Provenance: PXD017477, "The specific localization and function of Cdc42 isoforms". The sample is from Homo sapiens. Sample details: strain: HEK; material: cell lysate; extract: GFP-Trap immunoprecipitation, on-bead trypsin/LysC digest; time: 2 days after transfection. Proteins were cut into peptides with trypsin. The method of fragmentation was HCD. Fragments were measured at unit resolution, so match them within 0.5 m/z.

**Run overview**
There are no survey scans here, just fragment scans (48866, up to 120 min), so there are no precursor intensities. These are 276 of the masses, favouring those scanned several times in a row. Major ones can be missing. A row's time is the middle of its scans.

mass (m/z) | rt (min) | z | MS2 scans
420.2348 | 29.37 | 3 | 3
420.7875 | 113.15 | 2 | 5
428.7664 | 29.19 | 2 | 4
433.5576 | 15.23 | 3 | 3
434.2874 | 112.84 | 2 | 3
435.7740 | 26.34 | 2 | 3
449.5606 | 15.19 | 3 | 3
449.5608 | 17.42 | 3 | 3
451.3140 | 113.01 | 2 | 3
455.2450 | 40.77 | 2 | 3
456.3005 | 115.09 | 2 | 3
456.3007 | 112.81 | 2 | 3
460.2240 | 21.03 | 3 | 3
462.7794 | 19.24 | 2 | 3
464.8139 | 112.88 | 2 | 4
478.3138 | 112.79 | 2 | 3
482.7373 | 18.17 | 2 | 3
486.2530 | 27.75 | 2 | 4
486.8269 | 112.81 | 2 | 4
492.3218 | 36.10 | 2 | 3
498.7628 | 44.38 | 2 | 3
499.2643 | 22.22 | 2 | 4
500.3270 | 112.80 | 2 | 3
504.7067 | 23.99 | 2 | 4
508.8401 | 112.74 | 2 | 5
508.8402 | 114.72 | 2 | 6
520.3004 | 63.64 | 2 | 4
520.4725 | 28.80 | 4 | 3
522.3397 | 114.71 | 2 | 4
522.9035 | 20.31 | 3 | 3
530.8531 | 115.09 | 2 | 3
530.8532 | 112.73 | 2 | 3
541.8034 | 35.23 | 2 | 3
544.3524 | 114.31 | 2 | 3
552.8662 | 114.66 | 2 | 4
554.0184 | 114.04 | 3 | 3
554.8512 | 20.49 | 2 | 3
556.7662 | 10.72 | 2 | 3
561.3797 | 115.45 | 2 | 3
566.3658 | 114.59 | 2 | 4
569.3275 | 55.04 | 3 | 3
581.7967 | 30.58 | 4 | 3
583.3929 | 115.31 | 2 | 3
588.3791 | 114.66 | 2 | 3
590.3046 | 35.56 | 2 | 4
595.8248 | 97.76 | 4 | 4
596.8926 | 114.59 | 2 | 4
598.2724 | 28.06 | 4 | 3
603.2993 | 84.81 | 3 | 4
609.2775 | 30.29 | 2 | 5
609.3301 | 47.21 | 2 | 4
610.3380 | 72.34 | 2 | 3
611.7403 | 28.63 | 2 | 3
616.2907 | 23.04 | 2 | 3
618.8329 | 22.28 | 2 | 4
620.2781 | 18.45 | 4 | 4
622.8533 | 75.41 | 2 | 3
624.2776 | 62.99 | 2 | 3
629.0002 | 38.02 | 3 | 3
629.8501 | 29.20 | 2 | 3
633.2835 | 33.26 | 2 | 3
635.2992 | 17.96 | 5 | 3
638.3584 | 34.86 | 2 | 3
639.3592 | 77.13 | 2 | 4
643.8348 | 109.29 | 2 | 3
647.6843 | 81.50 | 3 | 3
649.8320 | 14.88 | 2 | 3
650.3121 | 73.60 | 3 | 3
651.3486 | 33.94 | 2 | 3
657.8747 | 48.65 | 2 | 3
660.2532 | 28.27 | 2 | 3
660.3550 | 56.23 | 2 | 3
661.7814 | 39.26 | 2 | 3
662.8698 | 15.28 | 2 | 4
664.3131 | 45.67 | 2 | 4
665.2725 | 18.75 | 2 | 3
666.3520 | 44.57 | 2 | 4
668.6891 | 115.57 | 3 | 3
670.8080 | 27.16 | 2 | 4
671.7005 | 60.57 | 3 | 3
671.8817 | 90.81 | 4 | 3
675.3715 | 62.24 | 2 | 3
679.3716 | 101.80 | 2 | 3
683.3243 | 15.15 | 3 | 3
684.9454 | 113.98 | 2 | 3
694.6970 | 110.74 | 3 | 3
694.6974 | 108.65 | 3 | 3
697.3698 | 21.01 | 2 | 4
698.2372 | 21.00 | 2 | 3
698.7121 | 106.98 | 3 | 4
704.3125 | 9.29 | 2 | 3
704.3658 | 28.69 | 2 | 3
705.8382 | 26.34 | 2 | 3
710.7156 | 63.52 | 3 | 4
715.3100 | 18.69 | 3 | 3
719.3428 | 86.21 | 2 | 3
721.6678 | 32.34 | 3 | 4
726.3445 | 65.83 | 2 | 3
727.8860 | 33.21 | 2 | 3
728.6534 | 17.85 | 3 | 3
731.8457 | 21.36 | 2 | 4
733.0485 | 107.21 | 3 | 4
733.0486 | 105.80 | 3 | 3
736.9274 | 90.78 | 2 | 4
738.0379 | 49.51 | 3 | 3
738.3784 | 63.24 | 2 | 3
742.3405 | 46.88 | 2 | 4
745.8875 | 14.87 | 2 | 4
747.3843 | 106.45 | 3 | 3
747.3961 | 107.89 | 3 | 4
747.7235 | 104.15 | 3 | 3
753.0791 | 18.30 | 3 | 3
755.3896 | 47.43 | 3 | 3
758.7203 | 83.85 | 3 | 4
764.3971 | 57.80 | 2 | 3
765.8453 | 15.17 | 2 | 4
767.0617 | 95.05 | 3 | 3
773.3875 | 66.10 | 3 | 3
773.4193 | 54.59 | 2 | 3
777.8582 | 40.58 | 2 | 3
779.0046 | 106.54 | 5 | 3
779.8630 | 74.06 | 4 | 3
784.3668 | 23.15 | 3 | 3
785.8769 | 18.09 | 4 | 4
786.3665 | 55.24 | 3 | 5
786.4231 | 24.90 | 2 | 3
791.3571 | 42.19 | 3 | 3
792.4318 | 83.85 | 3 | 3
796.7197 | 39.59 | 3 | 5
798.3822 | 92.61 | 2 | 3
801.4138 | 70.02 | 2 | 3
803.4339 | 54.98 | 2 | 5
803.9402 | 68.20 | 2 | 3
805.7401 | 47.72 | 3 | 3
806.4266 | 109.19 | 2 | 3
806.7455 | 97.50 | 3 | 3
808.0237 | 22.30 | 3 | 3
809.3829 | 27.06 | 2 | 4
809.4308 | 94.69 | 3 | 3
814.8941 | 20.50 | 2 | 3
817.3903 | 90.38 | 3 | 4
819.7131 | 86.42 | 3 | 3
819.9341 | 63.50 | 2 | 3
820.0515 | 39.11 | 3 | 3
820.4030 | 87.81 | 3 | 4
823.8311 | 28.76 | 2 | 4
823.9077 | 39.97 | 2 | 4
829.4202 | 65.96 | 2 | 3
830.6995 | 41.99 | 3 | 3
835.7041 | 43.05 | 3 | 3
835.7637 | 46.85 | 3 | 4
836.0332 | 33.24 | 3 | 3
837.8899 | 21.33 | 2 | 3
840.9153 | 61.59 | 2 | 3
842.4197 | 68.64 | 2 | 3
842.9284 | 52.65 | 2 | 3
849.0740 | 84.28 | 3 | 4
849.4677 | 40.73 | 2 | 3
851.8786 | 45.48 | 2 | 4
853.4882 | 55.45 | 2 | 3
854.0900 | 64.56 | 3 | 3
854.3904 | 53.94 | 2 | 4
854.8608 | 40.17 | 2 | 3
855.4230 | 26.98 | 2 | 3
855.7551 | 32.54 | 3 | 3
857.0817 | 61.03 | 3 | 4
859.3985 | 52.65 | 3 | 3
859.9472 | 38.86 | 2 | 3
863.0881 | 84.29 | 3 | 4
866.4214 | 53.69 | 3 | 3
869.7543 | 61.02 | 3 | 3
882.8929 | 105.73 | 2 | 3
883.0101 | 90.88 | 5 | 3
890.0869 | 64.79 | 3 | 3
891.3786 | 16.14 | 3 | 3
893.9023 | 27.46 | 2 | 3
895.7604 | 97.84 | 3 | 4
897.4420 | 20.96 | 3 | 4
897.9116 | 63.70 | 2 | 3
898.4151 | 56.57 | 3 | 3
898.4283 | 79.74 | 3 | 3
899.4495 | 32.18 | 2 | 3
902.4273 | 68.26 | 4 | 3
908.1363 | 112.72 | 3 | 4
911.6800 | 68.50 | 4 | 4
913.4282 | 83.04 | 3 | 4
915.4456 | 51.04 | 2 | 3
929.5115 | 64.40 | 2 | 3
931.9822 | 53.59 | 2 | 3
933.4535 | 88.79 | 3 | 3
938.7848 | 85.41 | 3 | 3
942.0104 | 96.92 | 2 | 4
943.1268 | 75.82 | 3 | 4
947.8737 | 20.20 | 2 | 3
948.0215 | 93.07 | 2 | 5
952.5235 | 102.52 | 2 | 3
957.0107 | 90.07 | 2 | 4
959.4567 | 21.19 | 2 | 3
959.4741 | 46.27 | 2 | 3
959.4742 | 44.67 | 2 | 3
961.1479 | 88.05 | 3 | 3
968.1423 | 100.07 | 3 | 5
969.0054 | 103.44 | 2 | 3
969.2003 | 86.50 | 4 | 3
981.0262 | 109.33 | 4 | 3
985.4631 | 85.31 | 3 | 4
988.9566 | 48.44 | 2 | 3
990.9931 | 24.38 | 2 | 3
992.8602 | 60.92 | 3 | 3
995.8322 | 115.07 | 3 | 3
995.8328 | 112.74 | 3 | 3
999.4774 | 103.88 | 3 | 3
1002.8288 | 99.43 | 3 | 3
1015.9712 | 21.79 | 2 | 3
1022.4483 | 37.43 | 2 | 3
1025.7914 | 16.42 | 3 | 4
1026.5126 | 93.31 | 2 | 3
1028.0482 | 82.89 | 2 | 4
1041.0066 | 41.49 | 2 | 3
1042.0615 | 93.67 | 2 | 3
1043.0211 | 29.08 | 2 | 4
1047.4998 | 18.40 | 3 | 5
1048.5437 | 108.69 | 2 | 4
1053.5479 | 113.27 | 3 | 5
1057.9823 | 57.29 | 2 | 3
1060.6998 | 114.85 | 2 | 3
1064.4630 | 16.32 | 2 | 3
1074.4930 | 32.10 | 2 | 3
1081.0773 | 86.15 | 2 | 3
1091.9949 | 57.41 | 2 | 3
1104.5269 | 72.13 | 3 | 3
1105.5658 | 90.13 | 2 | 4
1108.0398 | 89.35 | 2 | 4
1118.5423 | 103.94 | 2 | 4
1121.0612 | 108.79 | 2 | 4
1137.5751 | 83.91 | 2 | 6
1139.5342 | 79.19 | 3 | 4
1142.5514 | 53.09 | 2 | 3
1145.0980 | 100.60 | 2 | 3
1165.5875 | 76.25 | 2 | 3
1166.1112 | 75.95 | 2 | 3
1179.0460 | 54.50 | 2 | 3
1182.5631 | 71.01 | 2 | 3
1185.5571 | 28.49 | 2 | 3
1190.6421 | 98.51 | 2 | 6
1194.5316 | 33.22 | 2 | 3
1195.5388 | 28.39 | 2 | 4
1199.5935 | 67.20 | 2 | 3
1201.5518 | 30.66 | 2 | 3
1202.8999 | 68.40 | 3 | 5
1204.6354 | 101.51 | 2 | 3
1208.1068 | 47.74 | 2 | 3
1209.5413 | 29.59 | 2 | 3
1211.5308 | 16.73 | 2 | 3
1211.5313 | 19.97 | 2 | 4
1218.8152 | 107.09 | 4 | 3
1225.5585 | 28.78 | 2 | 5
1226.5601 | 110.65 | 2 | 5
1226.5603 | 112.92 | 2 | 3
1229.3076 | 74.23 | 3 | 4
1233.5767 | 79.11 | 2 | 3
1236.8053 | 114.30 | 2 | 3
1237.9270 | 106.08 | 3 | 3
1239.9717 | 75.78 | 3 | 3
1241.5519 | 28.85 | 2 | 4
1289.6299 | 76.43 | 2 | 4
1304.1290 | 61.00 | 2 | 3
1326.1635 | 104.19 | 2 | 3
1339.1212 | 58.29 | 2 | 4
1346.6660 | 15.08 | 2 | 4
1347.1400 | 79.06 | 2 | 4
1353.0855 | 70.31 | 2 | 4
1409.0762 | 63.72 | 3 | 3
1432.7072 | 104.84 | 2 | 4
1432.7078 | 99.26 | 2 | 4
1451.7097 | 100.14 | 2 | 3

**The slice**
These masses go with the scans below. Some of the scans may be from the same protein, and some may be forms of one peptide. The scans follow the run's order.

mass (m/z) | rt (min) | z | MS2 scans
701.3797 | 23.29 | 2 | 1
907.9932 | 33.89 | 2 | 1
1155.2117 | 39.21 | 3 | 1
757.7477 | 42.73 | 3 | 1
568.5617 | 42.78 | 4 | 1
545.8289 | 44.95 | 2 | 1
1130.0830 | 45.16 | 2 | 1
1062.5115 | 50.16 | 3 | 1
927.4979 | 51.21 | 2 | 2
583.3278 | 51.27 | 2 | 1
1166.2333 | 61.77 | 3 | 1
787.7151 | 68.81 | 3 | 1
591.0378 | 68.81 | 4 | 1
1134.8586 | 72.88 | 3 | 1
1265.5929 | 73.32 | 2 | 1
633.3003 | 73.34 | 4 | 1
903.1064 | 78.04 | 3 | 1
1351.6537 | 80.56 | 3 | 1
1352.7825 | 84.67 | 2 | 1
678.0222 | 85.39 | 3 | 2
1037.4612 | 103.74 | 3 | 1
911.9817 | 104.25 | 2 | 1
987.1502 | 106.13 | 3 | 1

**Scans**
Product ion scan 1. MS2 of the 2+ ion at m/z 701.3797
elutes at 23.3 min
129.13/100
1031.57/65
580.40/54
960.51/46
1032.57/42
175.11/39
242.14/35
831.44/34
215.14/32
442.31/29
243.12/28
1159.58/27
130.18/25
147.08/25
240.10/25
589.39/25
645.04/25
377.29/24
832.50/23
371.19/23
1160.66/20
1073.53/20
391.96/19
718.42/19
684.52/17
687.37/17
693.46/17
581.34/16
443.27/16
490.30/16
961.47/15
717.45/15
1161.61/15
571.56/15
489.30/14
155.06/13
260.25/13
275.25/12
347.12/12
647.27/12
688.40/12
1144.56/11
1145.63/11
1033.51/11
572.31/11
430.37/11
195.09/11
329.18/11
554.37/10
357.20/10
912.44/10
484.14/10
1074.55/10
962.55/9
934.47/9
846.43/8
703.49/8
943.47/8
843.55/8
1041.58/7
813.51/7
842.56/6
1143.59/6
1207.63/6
Ion assignments:
- 175.11: y1
- 377.29: y3
- 490.30: y4
- 589.39: y5
- 717.45: y6
- 831.44: y7
- 960.51: y8
- 1031.57: y9
- 1159.58: y10
- 580.40: y10^2+
- 645.04: y11^2+
- 243.12: b2
- 371.19: b3
- 442.31: b4
- 813.51: b7
- 912.44: b8
- 943.47: y8-17
- 554.37: b5-17
- 215.14: a2
- 832.50: y7 M+1
- 961.47: y8 M+1
- 1032.57: y9 M+1
- 1160.66: y10 M+1
Leading candidate: LEKAENQVLAMR [very strong, 99%]
Source protein: B-cell receptor-associated protein 31 (BCAP31, P51572)

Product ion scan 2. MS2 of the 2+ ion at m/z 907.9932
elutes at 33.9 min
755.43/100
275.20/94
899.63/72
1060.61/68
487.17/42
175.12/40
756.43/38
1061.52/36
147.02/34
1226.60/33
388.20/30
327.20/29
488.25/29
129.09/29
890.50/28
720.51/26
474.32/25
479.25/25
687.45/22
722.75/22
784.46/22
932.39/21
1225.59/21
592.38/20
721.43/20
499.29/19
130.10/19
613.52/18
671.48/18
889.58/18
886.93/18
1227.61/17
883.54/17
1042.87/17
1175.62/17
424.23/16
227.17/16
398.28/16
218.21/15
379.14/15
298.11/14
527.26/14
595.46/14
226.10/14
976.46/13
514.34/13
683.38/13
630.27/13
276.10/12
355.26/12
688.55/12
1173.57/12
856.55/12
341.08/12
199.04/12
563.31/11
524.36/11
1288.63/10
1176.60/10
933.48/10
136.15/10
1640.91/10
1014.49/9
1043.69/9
Ion assignments:
- 175.12: y1
- 474.32: y4
- 932.39: y8
- 1060.61: y9
- 1175.62: y10
- 1288.63: y11
- 527.26: b4
- 755.43: b6
- 883.54: b7
- 671.48: b11^2+
- 1640.91: b14
- 687.45: y6-17
- 499.29: a4
- 688.55: y6-17 M+1
- 756.43: b6 M+1
- 933.48: y8 M+1
- 1061.52: y9 M+1
- 1176.60: y10 M+1
Leading candidate: LKERLDQPMTEIVSR [very strong, 98%]
Source protein: Ubiquitin-like modifier-activating enzyme 1 (UBA1, P22314)

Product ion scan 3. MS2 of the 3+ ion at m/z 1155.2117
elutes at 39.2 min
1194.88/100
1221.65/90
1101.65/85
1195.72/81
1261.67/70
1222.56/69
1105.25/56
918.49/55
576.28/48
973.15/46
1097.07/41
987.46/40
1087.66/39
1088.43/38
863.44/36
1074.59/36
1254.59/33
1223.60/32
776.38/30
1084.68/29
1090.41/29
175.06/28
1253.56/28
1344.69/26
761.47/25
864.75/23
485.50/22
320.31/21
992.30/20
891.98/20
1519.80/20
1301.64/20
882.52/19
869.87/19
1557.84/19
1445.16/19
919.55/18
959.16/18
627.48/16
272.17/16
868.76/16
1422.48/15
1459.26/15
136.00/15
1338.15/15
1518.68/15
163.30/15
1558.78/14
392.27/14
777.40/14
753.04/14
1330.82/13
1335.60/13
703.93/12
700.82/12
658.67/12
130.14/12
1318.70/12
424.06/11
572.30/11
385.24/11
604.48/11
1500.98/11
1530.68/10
Ion assignments:
- 392.27: y4
- 576.28: y6
- 776.38: y8
- 863.44: y9
- 1261.67: y13
- 1518.68: y16
- 1097.07: y22^2+
- 1459.26: y29^2+
- 320.31: b2
- 761.47: b6
- 987.46: b8
- 1084.68: b9
- 1557.84: b14
- 973.15: b17^2+
- 1101.65: b20^2+
- 130.14: y1-17
- 1253.56: b11-17
- 882.52: b16-18^2+
- 777.40: y8 M+1
- 1558.78: b14 M+1
Leading candidate: YRPENTPEPVSTSVSHYGAEPTTVSPCPSSSAK selected as M+1 [strong, 90%]
Source protein: Tyrosine-protein kinase Yes (YES1, P07947)

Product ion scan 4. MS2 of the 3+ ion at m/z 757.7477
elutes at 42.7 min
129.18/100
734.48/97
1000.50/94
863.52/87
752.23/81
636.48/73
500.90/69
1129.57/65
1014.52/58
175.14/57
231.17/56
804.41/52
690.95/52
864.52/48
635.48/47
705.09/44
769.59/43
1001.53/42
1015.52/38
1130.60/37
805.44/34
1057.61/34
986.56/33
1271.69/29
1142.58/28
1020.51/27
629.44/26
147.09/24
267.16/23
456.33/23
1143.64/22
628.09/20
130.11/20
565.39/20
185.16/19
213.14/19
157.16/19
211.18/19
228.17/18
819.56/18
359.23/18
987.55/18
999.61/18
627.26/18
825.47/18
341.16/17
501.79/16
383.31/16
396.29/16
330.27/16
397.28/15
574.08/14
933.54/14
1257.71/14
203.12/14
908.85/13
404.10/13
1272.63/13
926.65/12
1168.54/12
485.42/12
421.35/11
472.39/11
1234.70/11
Ion assignments:
- 175.14: y1
- 421.35: y3
- 211.18: y3^2+
- 635.48: y5
- 734.48: y6
- 863.52: y7
- 1000.50: y8
- 500.90: y8^2+
- 1129.57: y9
- 565.39: y9^2+
- 1257.71: y10
- 629.44: y10^2+
- 908.85: y15^2+
- 185.16: b2
- 341.16: b3
- 456.33: b4
- 804.41: b7
- 1014.52: b9
- 1142.58: b10
- 1271.69: b11
- 636.48: b11^2+
- 705.09: b12^2+
- 769.59: b13^2+
- 999.61: b17^2+
- 157.16: a2 or y1-18
- 805.44: b7 M+1
- 864.52: y7 M+1
- 1001.53: y8 M+1
- 1015.52: b9 M+1
- 1130.60: y9 M+1
- 1143.64: b10 M+1
- 1272.63: b11 M+1
Leading candidate: AIRDYQGPLKEHEVTIFVR [very strong, 99%]
Source protein: ATP-citrate synthase (ACLY, P53396)

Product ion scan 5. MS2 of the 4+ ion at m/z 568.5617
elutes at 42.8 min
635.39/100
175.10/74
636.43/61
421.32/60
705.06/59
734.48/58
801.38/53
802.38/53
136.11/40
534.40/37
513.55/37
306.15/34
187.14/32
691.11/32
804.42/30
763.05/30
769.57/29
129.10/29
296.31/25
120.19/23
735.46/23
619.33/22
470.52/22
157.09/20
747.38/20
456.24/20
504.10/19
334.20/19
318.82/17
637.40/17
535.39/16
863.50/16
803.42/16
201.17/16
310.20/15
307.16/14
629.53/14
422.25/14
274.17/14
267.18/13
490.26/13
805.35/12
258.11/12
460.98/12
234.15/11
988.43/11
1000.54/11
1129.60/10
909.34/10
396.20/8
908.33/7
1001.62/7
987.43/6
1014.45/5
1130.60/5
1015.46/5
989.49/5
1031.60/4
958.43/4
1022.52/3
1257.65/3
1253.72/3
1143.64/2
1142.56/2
The same neutral mass as scan 4, in a different charge state and at about the same time. Recurring here: scan 4's y3, y5, y6, y7, y8, y9, y10 and y10^2+.
Ion assignments:
- 175.10: y1
- 274.17: y2
- 421.32: y3
- 534.40: y4
- 635.39: y5
- 734.48: y6
- 863.50: y7
- 1000.54: y8
- 1129.60: y9
- 1257.65: y10
- 629.53: y10^2+
- 490.26: y12^3+
- 763.05: y13^2+
- 908.33: y15^2+
- 456.24: b4
- 619.33: b5
- 310.20: b5^2+
- 747.38: b6
- 804.42: b7
- 1014.45: b9
- 1142.56: b10
- 705.06: b12^2+
- 470.52: b12^3+
- 769.57: b13^2+
- 513.55: b13^3+
- 1253.72: b11-18
- 157.09: y1-18 or a2
- 120.19: Imm-F
- 136.11: Imm-Y
- 422.25: y3 M+1
- 535.39: y4 M+1
- 735.46: y6 M+1
- 805.35: b7 M+1
- 1001.62: y8 M+1
- 1130.60: y9 M+1
Leading candidate: AIRDYQGPLKEHEVTIFVR [very strong, 99%]
Source protein: ATP-citrate synthase (ACLY, P53396)

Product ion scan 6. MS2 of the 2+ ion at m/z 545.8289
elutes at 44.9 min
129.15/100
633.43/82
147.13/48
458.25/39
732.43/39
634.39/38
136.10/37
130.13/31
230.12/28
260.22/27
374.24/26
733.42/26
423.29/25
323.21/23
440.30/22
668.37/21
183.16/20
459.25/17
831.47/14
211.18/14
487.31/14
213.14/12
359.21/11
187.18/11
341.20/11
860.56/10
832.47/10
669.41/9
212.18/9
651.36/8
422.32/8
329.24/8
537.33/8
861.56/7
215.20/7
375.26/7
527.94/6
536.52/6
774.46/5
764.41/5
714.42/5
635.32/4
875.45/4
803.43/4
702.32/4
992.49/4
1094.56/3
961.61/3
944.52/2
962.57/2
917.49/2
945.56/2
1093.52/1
Ion assignments:
- 147.13: y1
- 260.22: y2
- 423.29: y3
- 633.43: y5
- 732.43: y6
- 860.56: y7
- 961.61: y8
- 359.21: b3
- 458.25: b4
- 668.37: b6
- 831.47: b7
- 944.52: b8
- 129.15: y1-18
- 714.42: y6-18
- 213.14: b2-18
- 341.20: b3-18
- 440.30: b4-18
- 651.36: b6-17
- 803.43: a7
- 136.10: Imm-Y
- 634.39: y5 M+1
- 669.41: b6 M+1
- 832.47: b7 M+1
- 861.56: y7 M+1
Leading candidate: [Acetyl]-STKVPIYLK [very strong, 99%]
Source protein: Cdc42 effector protein 2 (CDC42EP2, O14613)

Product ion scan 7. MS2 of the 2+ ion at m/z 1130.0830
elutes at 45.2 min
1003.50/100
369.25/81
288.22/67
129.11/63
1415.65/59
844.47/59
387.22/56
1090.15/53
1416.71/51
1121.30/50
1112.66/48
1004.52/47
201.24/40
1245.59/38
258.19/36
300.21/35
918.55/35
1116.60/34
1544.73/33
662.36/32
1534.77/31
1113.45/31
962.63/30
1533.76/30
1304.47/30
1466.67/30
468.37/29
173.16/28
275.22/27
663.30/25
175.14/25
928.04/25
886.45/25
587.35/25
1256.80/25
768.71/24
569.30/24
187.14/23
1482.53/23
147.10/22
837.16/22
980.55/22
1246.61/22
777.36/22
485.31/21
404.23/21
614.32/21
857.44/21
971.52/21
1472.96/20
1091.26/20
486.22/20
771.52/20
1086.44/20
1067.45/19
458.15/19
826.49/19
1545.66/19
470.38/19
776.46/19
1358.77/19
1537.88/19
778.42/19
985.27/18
Ion assignments:
- 147.10: y1
- 275.22: y2
- 404.23: y3
- 662.36: y5
- 777.36: y6
- 1003.50: y8
- 1116.60: y9
- 1245.59: y10
- 1358.77: y11
- 1415.65: y12
- 1544.73: y13
- 837.16: y14^2+
- 980.55: y17^2+
- 201.24: b2
- 300.21: b3
- 387.22: b4
- 587.35: b6
- 844.47: b8
- 1256.80: b12
- 129.11: y1-18
- 258.19: y2-17
- 614.32: y10-18^2+
- 928.04: y16-18^2+
- 971.52: y17-18^2+
- 369.25: b4-18
- 468.37: b5-18
- 569.30: b6-18
- 826.49: b8-18
- 173.16: a2
- 1121.30: parent-18^2+
- 1004.52: y8 M+1
- 1246.61: y10 M+1
- 1416.71: y12 M+1
- 1545.66: y13 M+1
Leading candidate: SLVSVTKEGLELPEDEEEKK [very strong, 99%]
Source protein: Heat shock protein HSP 90-beta (HSP90AB1, P08238) (or a close relative)

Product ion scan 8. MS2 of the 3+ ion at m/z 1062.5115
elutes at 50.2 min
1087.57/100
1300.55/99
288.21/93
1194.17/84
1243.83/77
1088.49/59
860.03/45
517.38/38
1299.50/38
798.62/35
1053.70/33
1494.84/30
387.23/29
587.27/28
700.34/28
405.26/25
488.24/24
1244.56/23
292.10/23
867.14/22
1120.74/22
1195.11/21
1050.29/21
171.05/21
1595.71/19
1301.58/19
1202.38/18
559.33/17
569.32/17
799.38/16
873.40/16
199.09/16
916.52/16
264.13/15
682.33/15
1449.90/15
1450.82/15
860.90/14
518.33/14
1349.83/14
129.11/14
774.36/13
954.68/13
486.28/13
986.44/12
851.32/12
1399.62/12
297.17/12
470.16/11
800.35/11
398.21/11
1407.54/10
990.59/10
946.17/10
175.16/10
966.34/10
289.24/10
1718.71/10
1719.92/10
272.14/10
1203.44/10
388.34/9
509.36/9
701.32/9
Ion assignments:
- 175.16: y1
- 288.21: y2
- 1087.57: y10
- 1202.38: y11
- 1299.50: y12
- 1595.71: y15
- 798.62: y15^2+
- 1120.74: y20^2+
- 1194.17: y21^2+
- 1243.83: y22^2+
- 1300.55: y23^2+
- 1349.83: y24^2+
- 1407.54: y25^2+
- 199.09: b2
- 488.24: b5
- 587.27: b6
- 1050.29: b19^2+
- 1449.90: b27^2+
- 470.16: b5-18
- 569.32: b6-18
- 682.33: b7-18
- 171.05: a2
- 700.34: b7 or y6-17
- 867.14: y16^2+ or y23^3+
- 1088.49: y10 M+1
- 1203.44: y11 M+1
Leading candidate: TPSSDVLVFDYTKHPAKPDPSGECNPDLR [strong, 90%]
Source protein: Histone-binding protein RBBP7 (RBBP7, Q16576)

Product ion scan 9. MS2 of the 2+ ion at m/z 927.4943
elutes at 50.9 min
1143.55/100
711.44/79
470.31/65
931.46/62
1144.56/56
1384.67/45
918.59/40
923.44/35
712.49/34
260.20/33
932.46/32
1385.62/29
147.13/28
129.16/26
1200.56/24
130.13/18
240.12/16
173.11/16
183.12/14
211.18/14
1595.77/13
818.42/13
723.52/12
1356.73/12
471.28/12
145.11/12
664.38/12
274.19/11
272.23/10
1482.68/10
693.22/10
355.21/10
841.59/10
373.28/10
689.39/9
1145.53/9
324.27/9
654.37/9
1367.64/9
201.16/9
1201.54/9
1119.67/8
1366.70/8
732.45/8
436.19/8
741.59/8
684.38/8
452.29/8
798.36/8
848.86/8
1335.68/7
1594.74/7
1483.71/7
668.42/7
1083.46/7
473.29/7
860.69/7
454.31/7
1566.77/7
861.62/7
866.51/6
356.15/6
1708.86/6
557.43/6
Ion assignments:
- 147.13: y1
- 260.20: y2
- 470.31: y4
- 557.43: y5
- 654.37: y6
- 711.44: y7
- 923.44: y9
- 841.59: y16^2+
- 173.11: b2
- 274.19: b3
- 689.39: b7
- 818.42: b8
- 931.46: b9
- 1143.55: b11
- 1200.56: b12
- 1384.67: b14
- 1594.74: b16
- 129.16: y1-18
- 452.29: y4-18
- 355.21: b4-18
- 1366.70: b14-18
- 1367.64: b14-17
- 145.11: a2
- 1566.77: a16
- 373.28: y3 or b4
- 732.45: y14-18^2+ or b15-18^2+
- 741.59: y14^2+ or b15^2+
- 918.59: parent-18^2+
- 471.28: y4 M+1
- 712.49: y7 M+1
- 932.46: b9 M+1
- 1144.56: b11 M+1
- 1201.54: b12 M+1
- 1385.62: b14 M+1
Leading candidate: TATVCGRELPDGPSPLLK [strong, 90%]
Source protein: Cdc42 effector protein 2 (CDC42EP2, O14613)

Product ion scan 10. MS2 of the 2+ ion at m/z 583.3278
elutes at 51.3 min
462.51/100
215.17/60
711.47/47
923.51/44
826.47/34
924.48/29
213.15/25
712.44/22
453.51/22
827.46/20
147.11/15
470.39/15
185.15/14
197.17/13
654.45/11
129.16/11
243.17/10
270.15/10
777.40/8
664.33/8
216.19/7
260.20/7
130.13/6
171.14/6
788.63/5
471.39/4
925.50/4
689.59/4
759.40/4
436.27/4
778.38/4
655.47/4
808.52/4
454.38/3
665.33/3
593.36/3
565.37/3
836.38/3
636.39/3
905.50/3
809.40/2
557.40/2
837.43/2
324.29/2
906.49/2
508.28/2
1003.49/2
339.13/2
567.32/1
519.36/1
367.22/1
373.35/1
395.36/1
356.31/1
Relative to scan 9, this peptide measures about 688.33 Da lighter. The peaks in common include scan 9's y1, y2, y4, y5, y6, y7 and y9. Shifted by that mass: that scan's b9 to 243.17 (b2 here).
Ion assignments:
- 147.11: y1
- 260.20: y2
- 373.35: y3
- 470.39: y4
- 557.40: y5
- 654.45: y6
- 711.47: y7
- 826.47: y8
- 923.51: y9
- 462.51: y9^2+
- 243.17: b2
- 129.16: y1-18
- 270.15: y5-18^2+
- 636.39: y6-18
- 808.52: y8-18
- 905.50: y9-18
- 215.17: a2
- 471.39: y4 M+1
- 655.47: y6 M+1
- 712.44: y7 M+1
- 827.46: y8 M+1
- 924.48: y9 M+1
Leading candidate: ELPDGPSPLLK [very strong, 99%]
Source protein: Cdc42 effector protein 2 (CDC42EP2, O14613)

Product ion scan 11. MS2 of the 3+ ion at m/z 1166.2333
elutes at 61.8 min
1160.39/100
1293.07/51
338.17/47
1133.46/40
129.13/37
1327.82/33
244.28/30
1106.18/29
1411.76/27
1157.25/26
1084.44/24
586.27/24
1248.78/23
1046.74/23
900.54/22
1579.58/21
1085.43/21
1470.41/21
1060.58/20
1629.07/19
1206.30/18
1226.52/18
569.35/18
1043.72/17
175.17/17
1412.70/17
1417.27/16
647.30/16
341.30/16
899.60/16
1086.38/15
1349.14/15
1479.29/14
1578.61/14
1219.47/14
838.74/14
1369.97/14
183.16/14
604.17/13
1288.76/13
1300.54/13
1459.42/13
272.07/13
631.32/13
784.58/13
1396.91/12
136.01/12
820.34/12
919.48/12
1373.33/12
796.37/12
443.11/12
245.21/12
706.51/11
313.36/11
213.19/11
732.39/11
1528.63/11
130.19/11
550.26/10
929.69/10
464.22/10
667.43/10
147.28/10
Ion assignments:
- 175.17: y1
- 338.17: y2
- 550.26: y4
- 647.30: y5
- 1060.58: y9
- 1293.07: y23^2+
- 1349.14: y24^2+
- 1470.41: y26^2+
- 1578.61: y28^2+
- 341.30: b3
- 667.43: b6-18
- 1411.76: b12-17
- 313.36: a3
- 136.01: Imm-Y
- 1412.70: b12-17 M+1
Leading candidate: KLVTDQNISENWRVDSAATSGYEIGNPPDYR selected as M+1 [strong, 85%]
Source protein: Low molecular weight phosphotyrosine protein phosphatase (ACP1, P24666)

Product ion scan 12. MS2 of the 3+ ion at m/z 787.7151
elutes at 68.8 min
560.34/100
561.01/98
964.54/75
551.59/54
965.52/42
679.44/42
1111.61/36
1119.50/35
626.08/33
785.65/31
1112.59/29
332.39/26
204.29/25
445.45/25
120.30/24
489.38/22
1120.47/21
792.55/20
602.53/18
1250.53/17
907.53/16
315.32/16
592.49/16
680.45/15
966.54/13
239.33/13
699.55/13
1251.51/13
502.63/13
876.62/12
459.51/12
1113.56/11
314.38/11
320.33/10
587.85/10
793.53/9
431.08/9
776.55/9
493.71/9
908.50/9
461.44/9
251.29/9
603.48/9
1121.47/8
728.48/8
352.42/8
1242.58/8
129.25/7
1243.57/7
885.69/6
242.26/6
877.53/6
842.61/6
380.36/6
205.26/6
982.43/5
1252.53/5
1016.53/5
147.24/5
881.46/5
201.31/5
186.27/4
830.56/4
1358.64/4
Ion assignments:
- 147.24: y1
- 204.29: y2
- 332.39: y3
- 445.45: y4
- 592.49: y5
- 679.44: y6
- 792.55: y7
- 907.53: y8
- 964.54: y9
- 1111.61: y10
- 1242.58: y11
- 239.33: b2
- 352.42: b3
- 489.38: b4
- 602.53: b5
- 431.08: b9^2+
- 459.51: b10^2+
- 502.63: b11^2+
- 1119.50: b12
- 560.34: b12^2+
- 1250.53: b13
- 626.08: b13^2+
- 699.55: b14^2+
- 785.65: b16^2+
- 885.69: b18^2+
- 129.25: y1-18
- 186.27: y2-18
- 314.38: y3-18
- 315.32: y3-17
- 551.59: b12-18^2+
- 776.55: b16-18^2+
- 876.62: b18-18^2+
- 461.44: a4
- 603.48: b5 M+1
- 680.45: y6 M+1
- 793.53: y7 M+1
- 908.50: y8 M+1
- 965.52: y9 M+1
- 1120.47: b12 M+1
- 1243.57: y11 M+1
- 1251.51: b13 M+1
Leading candidate: HTIHIGSGGGSDMFGDISFLQGK [very strong, 99%]
Source protein: Cdc42 effector protein 2 (CDC42EP2, O14613)

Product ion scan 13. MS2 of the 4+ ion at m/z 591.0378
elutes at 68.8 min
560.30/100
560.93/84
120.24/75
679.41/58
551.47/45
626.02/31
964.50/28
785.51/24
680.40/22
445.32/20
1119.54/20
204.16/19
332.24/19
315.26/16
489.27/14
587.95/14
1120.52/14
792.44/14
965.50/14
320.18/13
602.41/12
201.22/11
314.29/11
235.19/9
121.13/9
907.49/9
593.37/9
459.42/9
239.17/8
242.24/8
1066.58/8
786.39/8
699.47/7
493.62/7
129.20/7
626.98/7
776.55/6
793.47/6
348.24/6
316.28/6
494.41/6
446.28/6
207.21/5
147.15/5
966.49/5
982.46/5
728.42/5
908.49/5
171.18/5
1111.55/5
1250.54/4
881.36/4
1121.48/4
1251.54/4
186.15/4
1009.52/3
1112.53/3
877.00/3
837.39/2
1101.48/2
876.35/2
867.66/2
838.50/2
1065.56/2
Same neutral mass as scan 12, at another charge and at about the same time. Shared peaks include scan 12's y2, y3, y4, y6, y7, y8, y9 and y10.
Ion assignments:
- 147.15: y1
- 204.16: y2
- 332.24: y3
- 445.32: y4
- 679.41: y6
- 792.44: y7
- 907.49: y8
- 964.50: y9
- 1111.55: y10
- 239.17: b2
- 489.27: b4
- 602.41: b5
- 459.42: b10^2+
- 1119.54: b12
- 560.30: b12^2+
- 1250.54: b13
- 626.02: b13^2+
- 699.47: b14^2+
- 129.20: y1-18
- 186.15: y2-18
- 314.29: y3-18
- 315.26: y3-17
- 1101.48: b12-18
- 551.47: b12-18^2+
- 776.55: b16-18^2+
- 785.51: b16^2+ or b8-18
- 446.28: y4 M+1
- 680.40: y6 M+1
- 793.47: y7 M+1
- 908.49: y8 M+1
- 965.50: y9 M+1
- 1120.52: b12 M+1
- 1251.54: b13 M+1
Leading candidate: HTIHIGSGGGSDMFGDISFLQGK [very strong, 99%]
Source protein: Cdc42 effector protein 2 (CDC42EP2, O14613)

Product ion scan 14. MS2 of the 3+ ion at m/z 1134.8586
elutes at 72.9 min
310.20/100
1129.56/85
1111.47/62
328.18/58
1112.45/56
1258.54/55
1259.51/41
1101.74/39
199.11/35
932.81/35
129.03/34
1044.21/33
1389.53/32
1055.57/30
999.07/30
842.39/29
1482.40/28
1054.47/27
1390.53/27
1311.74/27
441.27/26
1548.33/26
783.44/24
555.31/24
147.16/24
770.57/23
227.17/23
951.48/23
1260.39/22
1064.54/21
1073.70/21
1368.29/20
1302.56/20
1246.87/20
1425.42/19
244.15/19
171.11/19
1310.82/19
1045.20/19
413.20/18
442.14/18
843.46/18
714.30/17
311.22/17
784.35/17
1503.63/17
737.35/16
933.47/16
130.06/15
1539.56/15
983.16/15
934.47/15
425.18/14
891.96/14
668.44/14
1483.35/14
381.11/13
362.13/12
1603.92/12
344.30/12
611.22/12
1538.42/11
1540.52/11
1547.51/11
Ion assignments:
- 147.16: y1
- 310.20: y2
- 425.18: y3
- 611.22: y5
- 714.30: y6
- 842.39: y7
- 1054.47: y9
- 1111.47: y10
- 1258.54: y11
- 1389.53: y12
- 932.81: y16^2+
- 983.16: y17^2+
- 1246.87: y21^2+
- 1310.82: y22^2+
- 1368.29: y23^2+
- 199.11: b2
- 328.18: b3
- 441.27: b4
- 555.31: b5
- 668.44: b6
- 783.44: b7
- 770.57: b13^2+
- 1425.42: b25^2+
- 1547.51: b27^2+
- 129.03: y1-18
- 171.11: a2
- 1538.42: y26^2+ or b27-18^2+
- 843.46: y7 M+1
- 1259.51: y11 M+1
- 1390.53: y12 M+1
Leading candidate: TPELNLDQFHDKTPYTIMFGPDKCGEDYK [strong, 90%]
Source protein: Calnexin (CANX, P27824)

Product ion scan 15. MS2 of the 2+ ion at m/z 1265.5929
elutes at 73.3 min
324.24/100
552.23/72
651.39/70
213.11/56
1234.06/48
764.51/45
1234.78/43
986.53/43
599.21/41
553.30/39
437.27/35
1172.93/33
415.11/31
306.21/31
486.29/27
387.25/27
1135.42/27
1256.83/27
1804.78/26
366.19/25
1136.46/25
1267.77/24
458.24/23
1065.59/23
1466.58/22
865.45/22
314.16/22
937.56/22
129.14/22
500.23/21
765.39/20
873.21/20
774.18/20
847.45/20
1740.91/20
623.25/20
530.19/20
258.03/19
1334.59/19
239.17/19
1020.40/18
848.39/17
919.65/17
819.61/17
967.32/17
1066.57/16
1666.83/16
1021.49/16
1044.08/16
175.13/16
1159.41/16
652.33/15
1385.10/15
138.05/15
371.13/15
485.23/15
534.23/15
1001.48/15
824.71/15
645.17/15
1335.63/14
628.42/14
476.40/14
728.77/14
Ion assignments:
- 213.11: y2
- 314.16: y3
- 415.11: y4
- 530.19: y5
- 645.17: y6
- 774.18: y7
- 873.21: y8
- 1020.40: y9
- 1135.42: y10
- 1334.59: y12
- 1172.93: y21^2+
- 324.24: b3
- 437.27: b4
- 552.23: b5
- 651.39: b6
- 764.51: b7
- 865.45: b8
- 1065.59: b10
- 599.21: b11^2+
- 1267.77: b12
- 306.21: b3-18
- 534.23: b5-18
- 847.45: b8-18
- 623.25: a6 or y11-18^2+
- 1256.83: parent-18^2+
- 652.33: b6 M+1
- 765.39: b7 M+1
- 1066.57: b10 M+1
- 1335.63: y12 M+1
Leading candidate: VSHIDVITAEMAKDFVEDDTTHG [very strong, 99%]
Source protein: Structural maintenance of chromosomes protein 3 (SMC3, Q9UQE7)

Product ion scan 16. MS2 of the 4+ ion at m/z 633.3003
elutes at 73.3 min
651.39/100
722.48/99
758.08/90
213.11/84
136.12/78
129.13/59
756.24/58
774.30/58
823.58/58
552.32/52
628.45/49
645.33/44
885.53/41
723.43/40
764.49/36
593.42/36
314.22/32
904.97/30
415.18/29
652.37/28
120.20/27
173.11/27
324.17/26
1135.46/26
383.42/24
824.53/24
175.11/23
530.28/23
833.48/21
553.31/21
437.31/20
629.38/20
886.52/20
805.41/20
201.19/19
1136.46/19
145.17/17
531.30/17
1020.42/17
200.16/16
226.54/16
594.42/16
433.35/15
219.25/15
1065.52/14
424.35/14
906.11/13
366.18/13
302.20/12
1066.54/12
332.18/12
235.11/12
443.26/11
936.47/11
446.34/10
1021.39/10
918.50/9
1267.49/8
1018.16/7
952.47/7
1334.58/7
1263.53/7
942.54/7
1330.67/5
Same neutral mass as scan 15, at another charge and at about the same time. Recurring here: scan 15's y3, y4, y5, y6, y7, y9, y10 and y12.
Ion assignments:
- 213.11: y2
- 314.22: y3
- 415.18: y4
- 530.28: y5
- 645.33: y6
- 774.30: y7
- 1020.42: y9
- 1135.46: y10
- 1263.53: y11
- 1334.58: y12
- 833.48: y15^2+
- 324.17: b3
- 437.31: b4
- 219.25: b4^2+
- 552.32: b5
- 651.39: b6
- 764.49: b7
- 433.35: b8^2+
- 936.47: b9
- 1065.52: b10
- 756.24: b14^2+
- 918.50: b9-18
- 120.20: Imm-F
- 553.31: b5 M+1
- 652.37: b6 M+1
- 1021.39: y9 M+1
- 1136.46: y10 M+1
Leading candidate: VSHIDVITAEMAKDFVEDDTTHG [very strong, 99%]
Source protein: Structural maintenance of chromosomes protein 3 (SMC3, Q9UQE7)

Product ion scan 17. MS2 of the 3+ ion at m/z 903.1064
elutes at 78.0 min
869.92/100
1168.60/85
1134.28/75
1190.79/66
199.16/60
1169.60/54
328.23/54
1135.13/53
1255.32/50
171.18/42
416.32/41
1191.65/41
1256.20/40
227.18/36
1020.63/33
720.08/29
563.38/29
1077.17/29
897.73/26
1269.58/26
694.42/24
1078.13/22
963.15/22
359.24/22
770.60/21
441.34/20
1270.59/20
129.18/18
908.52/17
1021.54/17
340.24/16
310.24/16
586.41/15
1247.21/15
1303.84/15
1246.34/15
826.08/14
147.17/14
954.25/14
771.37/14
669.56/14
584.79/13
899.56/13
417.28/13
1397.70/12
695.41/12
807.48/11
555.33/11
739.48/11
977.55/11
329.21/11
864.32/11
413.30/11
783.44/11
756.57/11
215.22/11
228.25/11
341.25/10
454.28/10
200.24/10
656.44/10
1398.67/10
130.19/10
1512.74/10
Relative to scan 14, this peptide measures about 695.26 Da lighter. The peaks in common include scan 14's b2, b3, b4, b5, b7, b13^2+ and y1. Shifted by that mass, divided by the ion's charge: that scan's y9 to 359.24 (y3 here), y10 to 416.32 (y4 here), y11 to 563.38 (y5 here), y12 to 694.42 (y6 here), y16^2+ to 584.79 (y10^2+ here).
Ion assignments:
- 147.17: y1
- 359.24: y3
- 416.32: y4
- 563.38: y5
- 694.42: y6
- 807.48: y7
- 908.52: y8
- 1168.60: y10
- 584.79: y10^2+
- 1269.58: y11
- 1397.70: y12
- 1512.74: y13
- 963.15: y16^2+
- 1020.63: y17^2+
- 1077.17: y18^2+
- 1134.28: y19^2+
- 1190.79: y20^2+
- 1255.32: y21^2+
- 1303.84: y22^2+
- 869.92: y22^3+
- 199.16: b2
- 328.23: b3
- 441.34: b4
- 555.33: b5
- 783.44: b7
- 720.08: b12^2+
- 770.60: b13^2+
- 129.18: y1-18
- 954.25: y16-18^2+
- 1246.34: y21-18^2+
- 310.24: b3-18
- 171.18: a2
- 413.30: a4
- 417.28: y4 M+1
- 695.41: y6 M+1
- 1169.60: y10 M+1
- 1270.59: y11 M+1
- 1398.67: y12 M+1
Leading candidate: TPELNLDQFHDKTPYTIMFGPDK [very strong, 99%]
Source protein: Calnexin (CANX, P27824)

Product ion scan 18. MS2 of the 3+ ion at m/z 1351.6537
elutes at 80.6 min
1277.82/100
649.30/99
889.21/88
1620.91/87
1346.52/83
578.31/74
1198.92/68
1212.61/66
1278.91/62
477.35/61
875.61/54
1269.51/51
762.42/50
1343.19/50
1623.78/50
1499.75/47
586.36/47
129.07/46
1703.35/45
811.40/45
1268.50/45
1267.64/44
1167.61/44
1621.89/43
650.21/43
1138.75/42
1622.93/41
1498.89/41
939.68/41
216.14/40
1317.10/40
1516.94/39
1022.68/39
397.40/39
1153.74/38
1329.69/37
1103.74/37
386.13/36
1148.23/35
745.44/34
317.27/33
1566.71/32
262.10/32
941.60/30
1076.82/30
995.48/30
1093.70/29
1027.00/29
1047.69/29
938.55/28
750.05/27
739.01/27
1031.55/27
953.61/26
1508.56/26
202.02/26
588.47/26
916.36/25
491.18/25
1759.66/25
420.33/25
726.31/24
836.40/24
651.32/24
Ion assignments:
- 262.10: y2
- 420.33: y4
- 477.35: y5
- 578.31: y6
- 649.30: y7
- 762.42: y8
- 875.61: y9
- 1022.68: y10
- 1498.89: y14
- 750.05: y14^2+
- 1138.75: y21^2+
- 202.02: b2
- 491.18: b5
- 1267.64: b12
- 889.21: b17^2+
- 938.55: b18^2+
- 995.48: b19^2+
- 1103.74: b21^2+
- 1277.82: b24^2+
- 129.07: y1-18
- 650.21: y7 M+1
Leading candidate: SNTTSKPSHLVDAHTAEVNCLSFNPYSEFILATGSADK selected as M+1 [strong, 85%]
Source protein: Histone-binding protein RBBP7 (RBBP7, Q16576)

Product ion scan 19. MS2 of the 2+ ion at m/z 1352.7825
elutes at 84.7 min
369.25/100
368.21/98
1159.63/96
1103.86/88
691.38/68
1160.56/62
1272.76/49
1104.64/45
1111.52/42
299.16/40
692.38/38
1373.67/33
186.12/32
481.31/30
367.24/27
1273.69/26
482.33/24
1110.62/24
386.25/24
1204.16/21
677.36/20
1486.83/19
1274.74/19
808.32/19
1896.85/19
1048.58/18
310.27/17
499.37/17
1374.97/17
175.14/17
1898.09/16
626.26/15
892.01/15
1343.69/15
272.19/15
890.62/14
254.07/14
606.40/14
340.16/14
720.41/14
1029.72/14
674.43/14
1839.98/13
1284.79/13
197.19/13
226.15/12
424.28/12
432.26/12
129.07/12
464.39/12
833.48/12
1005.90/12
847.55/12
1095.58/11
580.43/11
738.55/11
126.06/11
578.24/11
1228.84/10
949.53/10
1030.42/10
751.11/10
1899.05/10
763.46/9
Ion assignments:
- 175.14: y1
- 272.19: y2
- 369.25: y3
- 691.38: y6
- 890.62: y8
- 1159.63: y11
- 1272.76: y12
- 1373.67: y13
- 1486.83: y14
- 892.01: y17^2+
- 1839.98: y18
- 949.53: y19^2+
- 1005.90: y20^2+
- 1103.86: y22^2+
- 1204.16: y24^2+
- 186.12: b2
- 299.16: b3
- 386.25: b4
- 499.37: b5
- 808.32: b8
- 254.07: y2-18
- 674.43: y6-17
- 368.21: b4-18
- 481.31: b5-18
- 578.24: b6-18
- 677.36: b7-18
- 847.55: b9-18
- 1343.69: parent-18^2+
- 692.38: y6 M+1
- 1160.56: y11 M+1
- 1273.69: y12 M+1
Leading candidate: NAISLPVIGGPQALTLPTAQAPPKPPR [very strong, 99%]
Source protein: Cdc42 effector protein 2 (CDC42EP2, O14613)

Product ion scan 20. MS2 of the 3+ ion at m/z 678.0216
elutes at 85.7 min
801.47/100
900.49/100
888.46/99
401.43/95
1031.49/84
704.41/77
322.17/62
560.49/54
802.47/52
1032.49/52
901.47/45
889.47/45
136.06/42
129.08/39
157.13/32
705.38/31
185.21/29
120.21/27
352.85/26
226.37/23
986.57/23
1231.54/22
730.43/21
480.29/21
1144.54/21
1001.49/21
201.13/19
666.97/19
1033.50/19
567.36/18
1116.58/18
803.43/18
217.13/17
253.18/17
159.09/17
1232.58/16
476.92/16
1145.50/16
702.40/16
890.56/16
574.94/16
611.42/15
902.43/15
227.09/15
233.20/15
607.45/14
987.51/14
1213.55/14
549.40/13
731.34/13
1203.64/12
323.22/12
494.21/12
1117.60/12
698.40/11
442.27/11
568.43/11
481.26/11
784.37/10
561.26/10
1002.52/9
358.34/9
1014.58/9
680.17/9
Ion assignments:
- 322.17: y2
- 494.21: y4
- 704.41: y6
- 352.85: y6^2+
- 801.47: y7
- 401.43: y7^2+
- 888.46: y8
- 1001.49: y9
- 136.06: b2^2+
- 611.42: b5
- 698.40: b6
- 900.49: b8
- 1031.49: b9
- 1144.54: b10
- 1231.54: b11
- 157.13: y1-18
- 784.37: y7-17
- 702.40: y13-18^2+
- 253.18: b2-17
- 480.29: b4-18
- 607.45: y5 or b11-18^2+
- 120.21: Imm-F
- 705.38: y6 M+1
- 802.47: y7 M+1
- 889.47: y8 M+1
- 901.47: b8 M+1
- 1002.52: y9 M+1
- 1032.49: b9 M+1
- 1145.50: b10 M+1
- 1232.58: b11 M+1
Leading candidate: LRDLLSSDMISPPLGDFR [very strong, 99%]
Source protein: Cdc42 effector protein 2 (CDC42EP2, O14613)

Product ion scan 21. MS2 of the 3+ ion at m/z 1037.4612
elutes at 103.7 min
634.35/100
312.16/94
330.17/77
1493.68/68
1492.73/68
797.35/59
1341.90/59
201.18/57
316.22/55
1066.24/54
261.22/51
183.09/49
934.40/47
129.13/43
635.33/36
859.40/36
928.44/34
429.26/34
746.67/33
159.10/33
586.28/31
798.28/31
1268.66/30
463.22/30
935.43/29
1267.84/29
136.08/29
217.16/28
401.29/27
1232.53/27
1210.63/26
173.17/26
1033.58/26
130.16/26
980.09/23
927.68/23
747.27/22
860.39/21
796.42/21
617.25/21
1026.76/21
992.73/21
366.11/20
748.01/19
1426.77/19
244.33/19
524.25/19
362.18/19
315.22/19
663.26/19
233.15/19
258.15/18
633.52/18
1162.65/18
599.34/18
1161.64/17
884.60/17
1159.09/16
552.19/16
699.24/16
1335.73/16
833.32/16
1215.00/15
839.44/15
Ion assignments:
- 261.22: y2
- 634.35: y5
- 797.35: y6
- 934.40: y7
- 1033.58: y8
- 1161.64: y9
- 1232.53: y10
- 1492.73: y12
- 884.60: y15^2+
- 992.73: y17^2+
- 1066.24: y18^2+
- 1159.09: y19^2+
- 1210.63: y20^2+
- 1341.90: y22^2+
- 201.18: b2
- 330.17: b3
- 429.26: b4
- 129.13: y1-18
- 183.09: b2-18
- 312.16: b3-18
- 173.17: a2
- 401.29: a4
- 617.25: y5-17 or y10^2+
- 136.08: Imm-Y
- 159.10: Imm-W
- 635.33: y5 M+1
- 798.28: y6 M+1
- 935.43: y7 M+1
- 1493.68: y12 M+1
Leading candidate: ISEVFDCWFESGSMPYAQVHYPFENK [strong, 90%]
Source protein: Isoleucine--tRNA ligase, cytoplasmic (IARS1, P41252)

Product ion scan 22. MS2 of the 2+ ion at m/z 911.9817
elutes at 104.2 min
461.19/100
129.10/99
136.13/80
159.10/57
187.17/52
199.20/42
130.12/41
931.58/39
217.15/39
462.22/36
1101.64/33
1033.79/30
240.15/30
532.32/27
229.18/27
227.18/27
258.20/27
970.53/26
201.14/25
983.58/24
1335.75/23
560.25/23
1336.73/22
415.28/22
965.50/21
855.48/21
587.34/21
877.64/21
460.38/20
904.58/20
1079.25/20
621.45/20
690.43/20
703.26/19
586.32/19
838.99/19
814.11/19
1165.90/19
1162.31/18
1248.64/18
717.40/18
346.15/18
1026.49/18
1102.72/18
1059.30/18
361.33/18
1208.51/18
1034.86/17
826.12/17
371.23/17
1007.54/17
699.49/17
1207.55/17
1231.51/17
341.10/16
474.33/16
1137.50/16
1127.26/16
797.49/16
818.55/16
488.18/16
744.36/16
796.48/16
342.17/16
Ion assignments:
- 460.38: y4
- 690.43: y6
- 818.55: y7
- 931.58: y8
- 1101.64: y10
- 1248.64: y11
- 1335.75: y12
- 488.18: b4
- 129.10: y1-18
- 159.10: Imm-W
- 1102.72: y10 M+1
- 1336.73: y12 M+1
Leading candidate: SDVWSFGILQTELVTK [strong, 90%]
Source protein: Tyrosine-protein kinase Yes (YES1, P07947)

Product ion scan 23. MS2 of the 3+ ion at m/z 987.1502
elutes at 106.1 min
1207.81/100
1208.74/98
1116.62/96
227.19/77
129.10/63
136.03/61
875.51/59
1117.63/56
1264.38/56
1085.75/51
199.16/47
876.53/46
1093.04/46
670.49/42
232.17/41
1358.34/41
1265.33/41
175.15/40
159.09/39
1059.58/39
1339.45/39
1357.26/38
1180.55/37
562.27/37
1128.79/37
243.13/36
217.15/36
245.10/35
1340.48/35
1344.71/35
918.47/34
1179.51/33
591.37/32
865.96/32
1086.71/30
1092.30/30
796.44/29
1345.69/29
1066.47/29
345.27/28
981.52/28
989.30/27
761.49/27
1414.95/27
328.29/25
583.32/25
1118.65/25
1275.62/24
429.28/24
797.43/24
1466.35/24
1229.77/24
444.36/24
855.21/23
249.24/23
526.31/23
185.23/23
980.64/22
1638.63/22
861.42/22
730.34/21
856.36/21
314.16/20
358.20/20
Ion assignments:
- 175.15: y1
- 232.17: y2
- 345.27: y3
- 444.36: y4
- 591.37: y5
- 761.49: y7
- 875.51: y8
- 1059.58: y10
- 1116.62: y11
- 1229.77: y12
- 1344.71: y13
- 1339.45: b12
- 670.49: b12^2+
- 865.96: b15^2+
- 1128.79: b21^2+
- 981.52: parent-18^3+
- 136.03: Imm-Y
- 1117.63: y11 M+1
- 1340.48: b12 M+1
- 1345.69: y13 M+1
Leading candidate: NCGSFTREEADEYIDIGALNGIFVLGR [strong, 90%]
Source protein: ATP-citrate synthase (ACLY, P53396)

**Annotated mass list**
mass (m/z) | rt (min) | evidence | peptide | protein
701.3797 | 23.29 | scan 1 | LEKAENQVLAMR | BCAP31
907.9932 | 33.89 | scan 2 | LKERLDQPMTEIVSR | UBA1
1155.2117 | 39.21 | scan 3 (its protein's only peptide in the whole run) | YRPENTPEPVSTSVSHYGAEPTTVSPCPSSSAK selected as M+1 | YES1 (rests on one peptide)
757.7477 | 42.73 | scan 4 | AIRDYQGPLKEHEVTIFVR | ACLY
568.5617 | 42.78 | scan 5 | AIRDYQGPLKEHEVTIFVR | ACLY
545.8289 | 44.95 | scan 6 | [Acetyl]-STKVPIYLK | CDC42EP2
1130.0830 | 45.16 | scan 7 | SLVSVTKEGLELPEDEEEKK | HSP90AB1 (or a close relative)
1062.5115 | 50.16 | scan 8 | TPSSDVLVFDYTKHPAKPDPSGECNPDLR | RBBP7
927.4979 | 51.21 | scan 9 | TATVCGRELPDGPSPLLK | CDC42EP2
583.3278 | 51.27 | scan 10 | ELPDGPSPLLK | CDC42EP2
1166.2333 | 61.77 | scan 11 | KLVTDQNISENWRVDSAATSGYEIGNPPDYR selected as M+1 | ACP1
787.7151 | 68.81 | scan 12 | HTIHIGSGGGSDMFGDISFLQGK | CDC42EP2
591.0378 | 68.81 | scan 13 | HTIHIGSGGGSDMFGDISFLQGK | CDC42EP2
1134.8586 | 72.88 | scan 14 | TPELNLDQFHDKTPYTIMFGPDKCGEDYK | CANX
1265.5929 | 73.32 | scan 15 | VSHIDVITAEMAKDFVEDDTTHG | SMC3
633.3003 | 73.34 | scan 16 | VSHIDVITAEMAKDFVEDDTTHG | SMC3
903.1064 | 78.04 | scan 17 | TPELNLDQFHDKTPYTIMFGPDK | CANX
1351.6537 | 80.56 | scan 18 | SNTTSKPSHLVDAHTAEVNCLSFNPYSEFILATGSADK selected as M+1 | RBBP7
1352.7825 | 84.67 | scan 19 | NAISLPVIGGPQALTLPTAQAPPKPPR | CDC42EP2
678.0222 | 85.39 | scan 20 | LRDLLSSDMISPPLGDFR | CDC42EP2
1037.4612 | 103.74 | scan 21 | ISEVFDCWFESGSMPYAQVHYPFENK | IARS1
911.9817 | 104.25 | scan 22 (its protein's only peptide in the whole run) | SDVWSFGILQTELVTK | YES1 (rests on one peptide)
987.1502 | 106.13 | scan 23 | NCGSFTREEADEYIDIGALNGIFVLGR | ACLY

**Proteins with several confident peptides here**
- Scans 3 and 22: 2 peptides of Tyrosine-protein kinase Yes (YES1, P07947). These scans cover residues 16-48 and 453-468 of its 543 residues.
- Scans 4, 5 and 23: 2 peptides of ATP-citrate synthase (ACLY, P53396). These scans cover residues 360-378 and 1039-1065 of its 1101 residues.
- Scans 6, 9, 10, 12, 13, 19 and 20: 6 peptides of Cdc42 effector protein 2 (CDC42EP2, O14613). These scans cover residues 2-10, 21-61 and 88-132 of its 210 residues.
- Scans 8 and 18: 2 peptides of Histone-binding protein RBBP7 (RBBP7, Q16576). These scans cover residues 143-171 and 258-295 of its 425 residues.
- Scans 14 and 17: 2 peptides of Calnexin (CANX, P27824). These scans cover residues 171-199 of its 592 residues.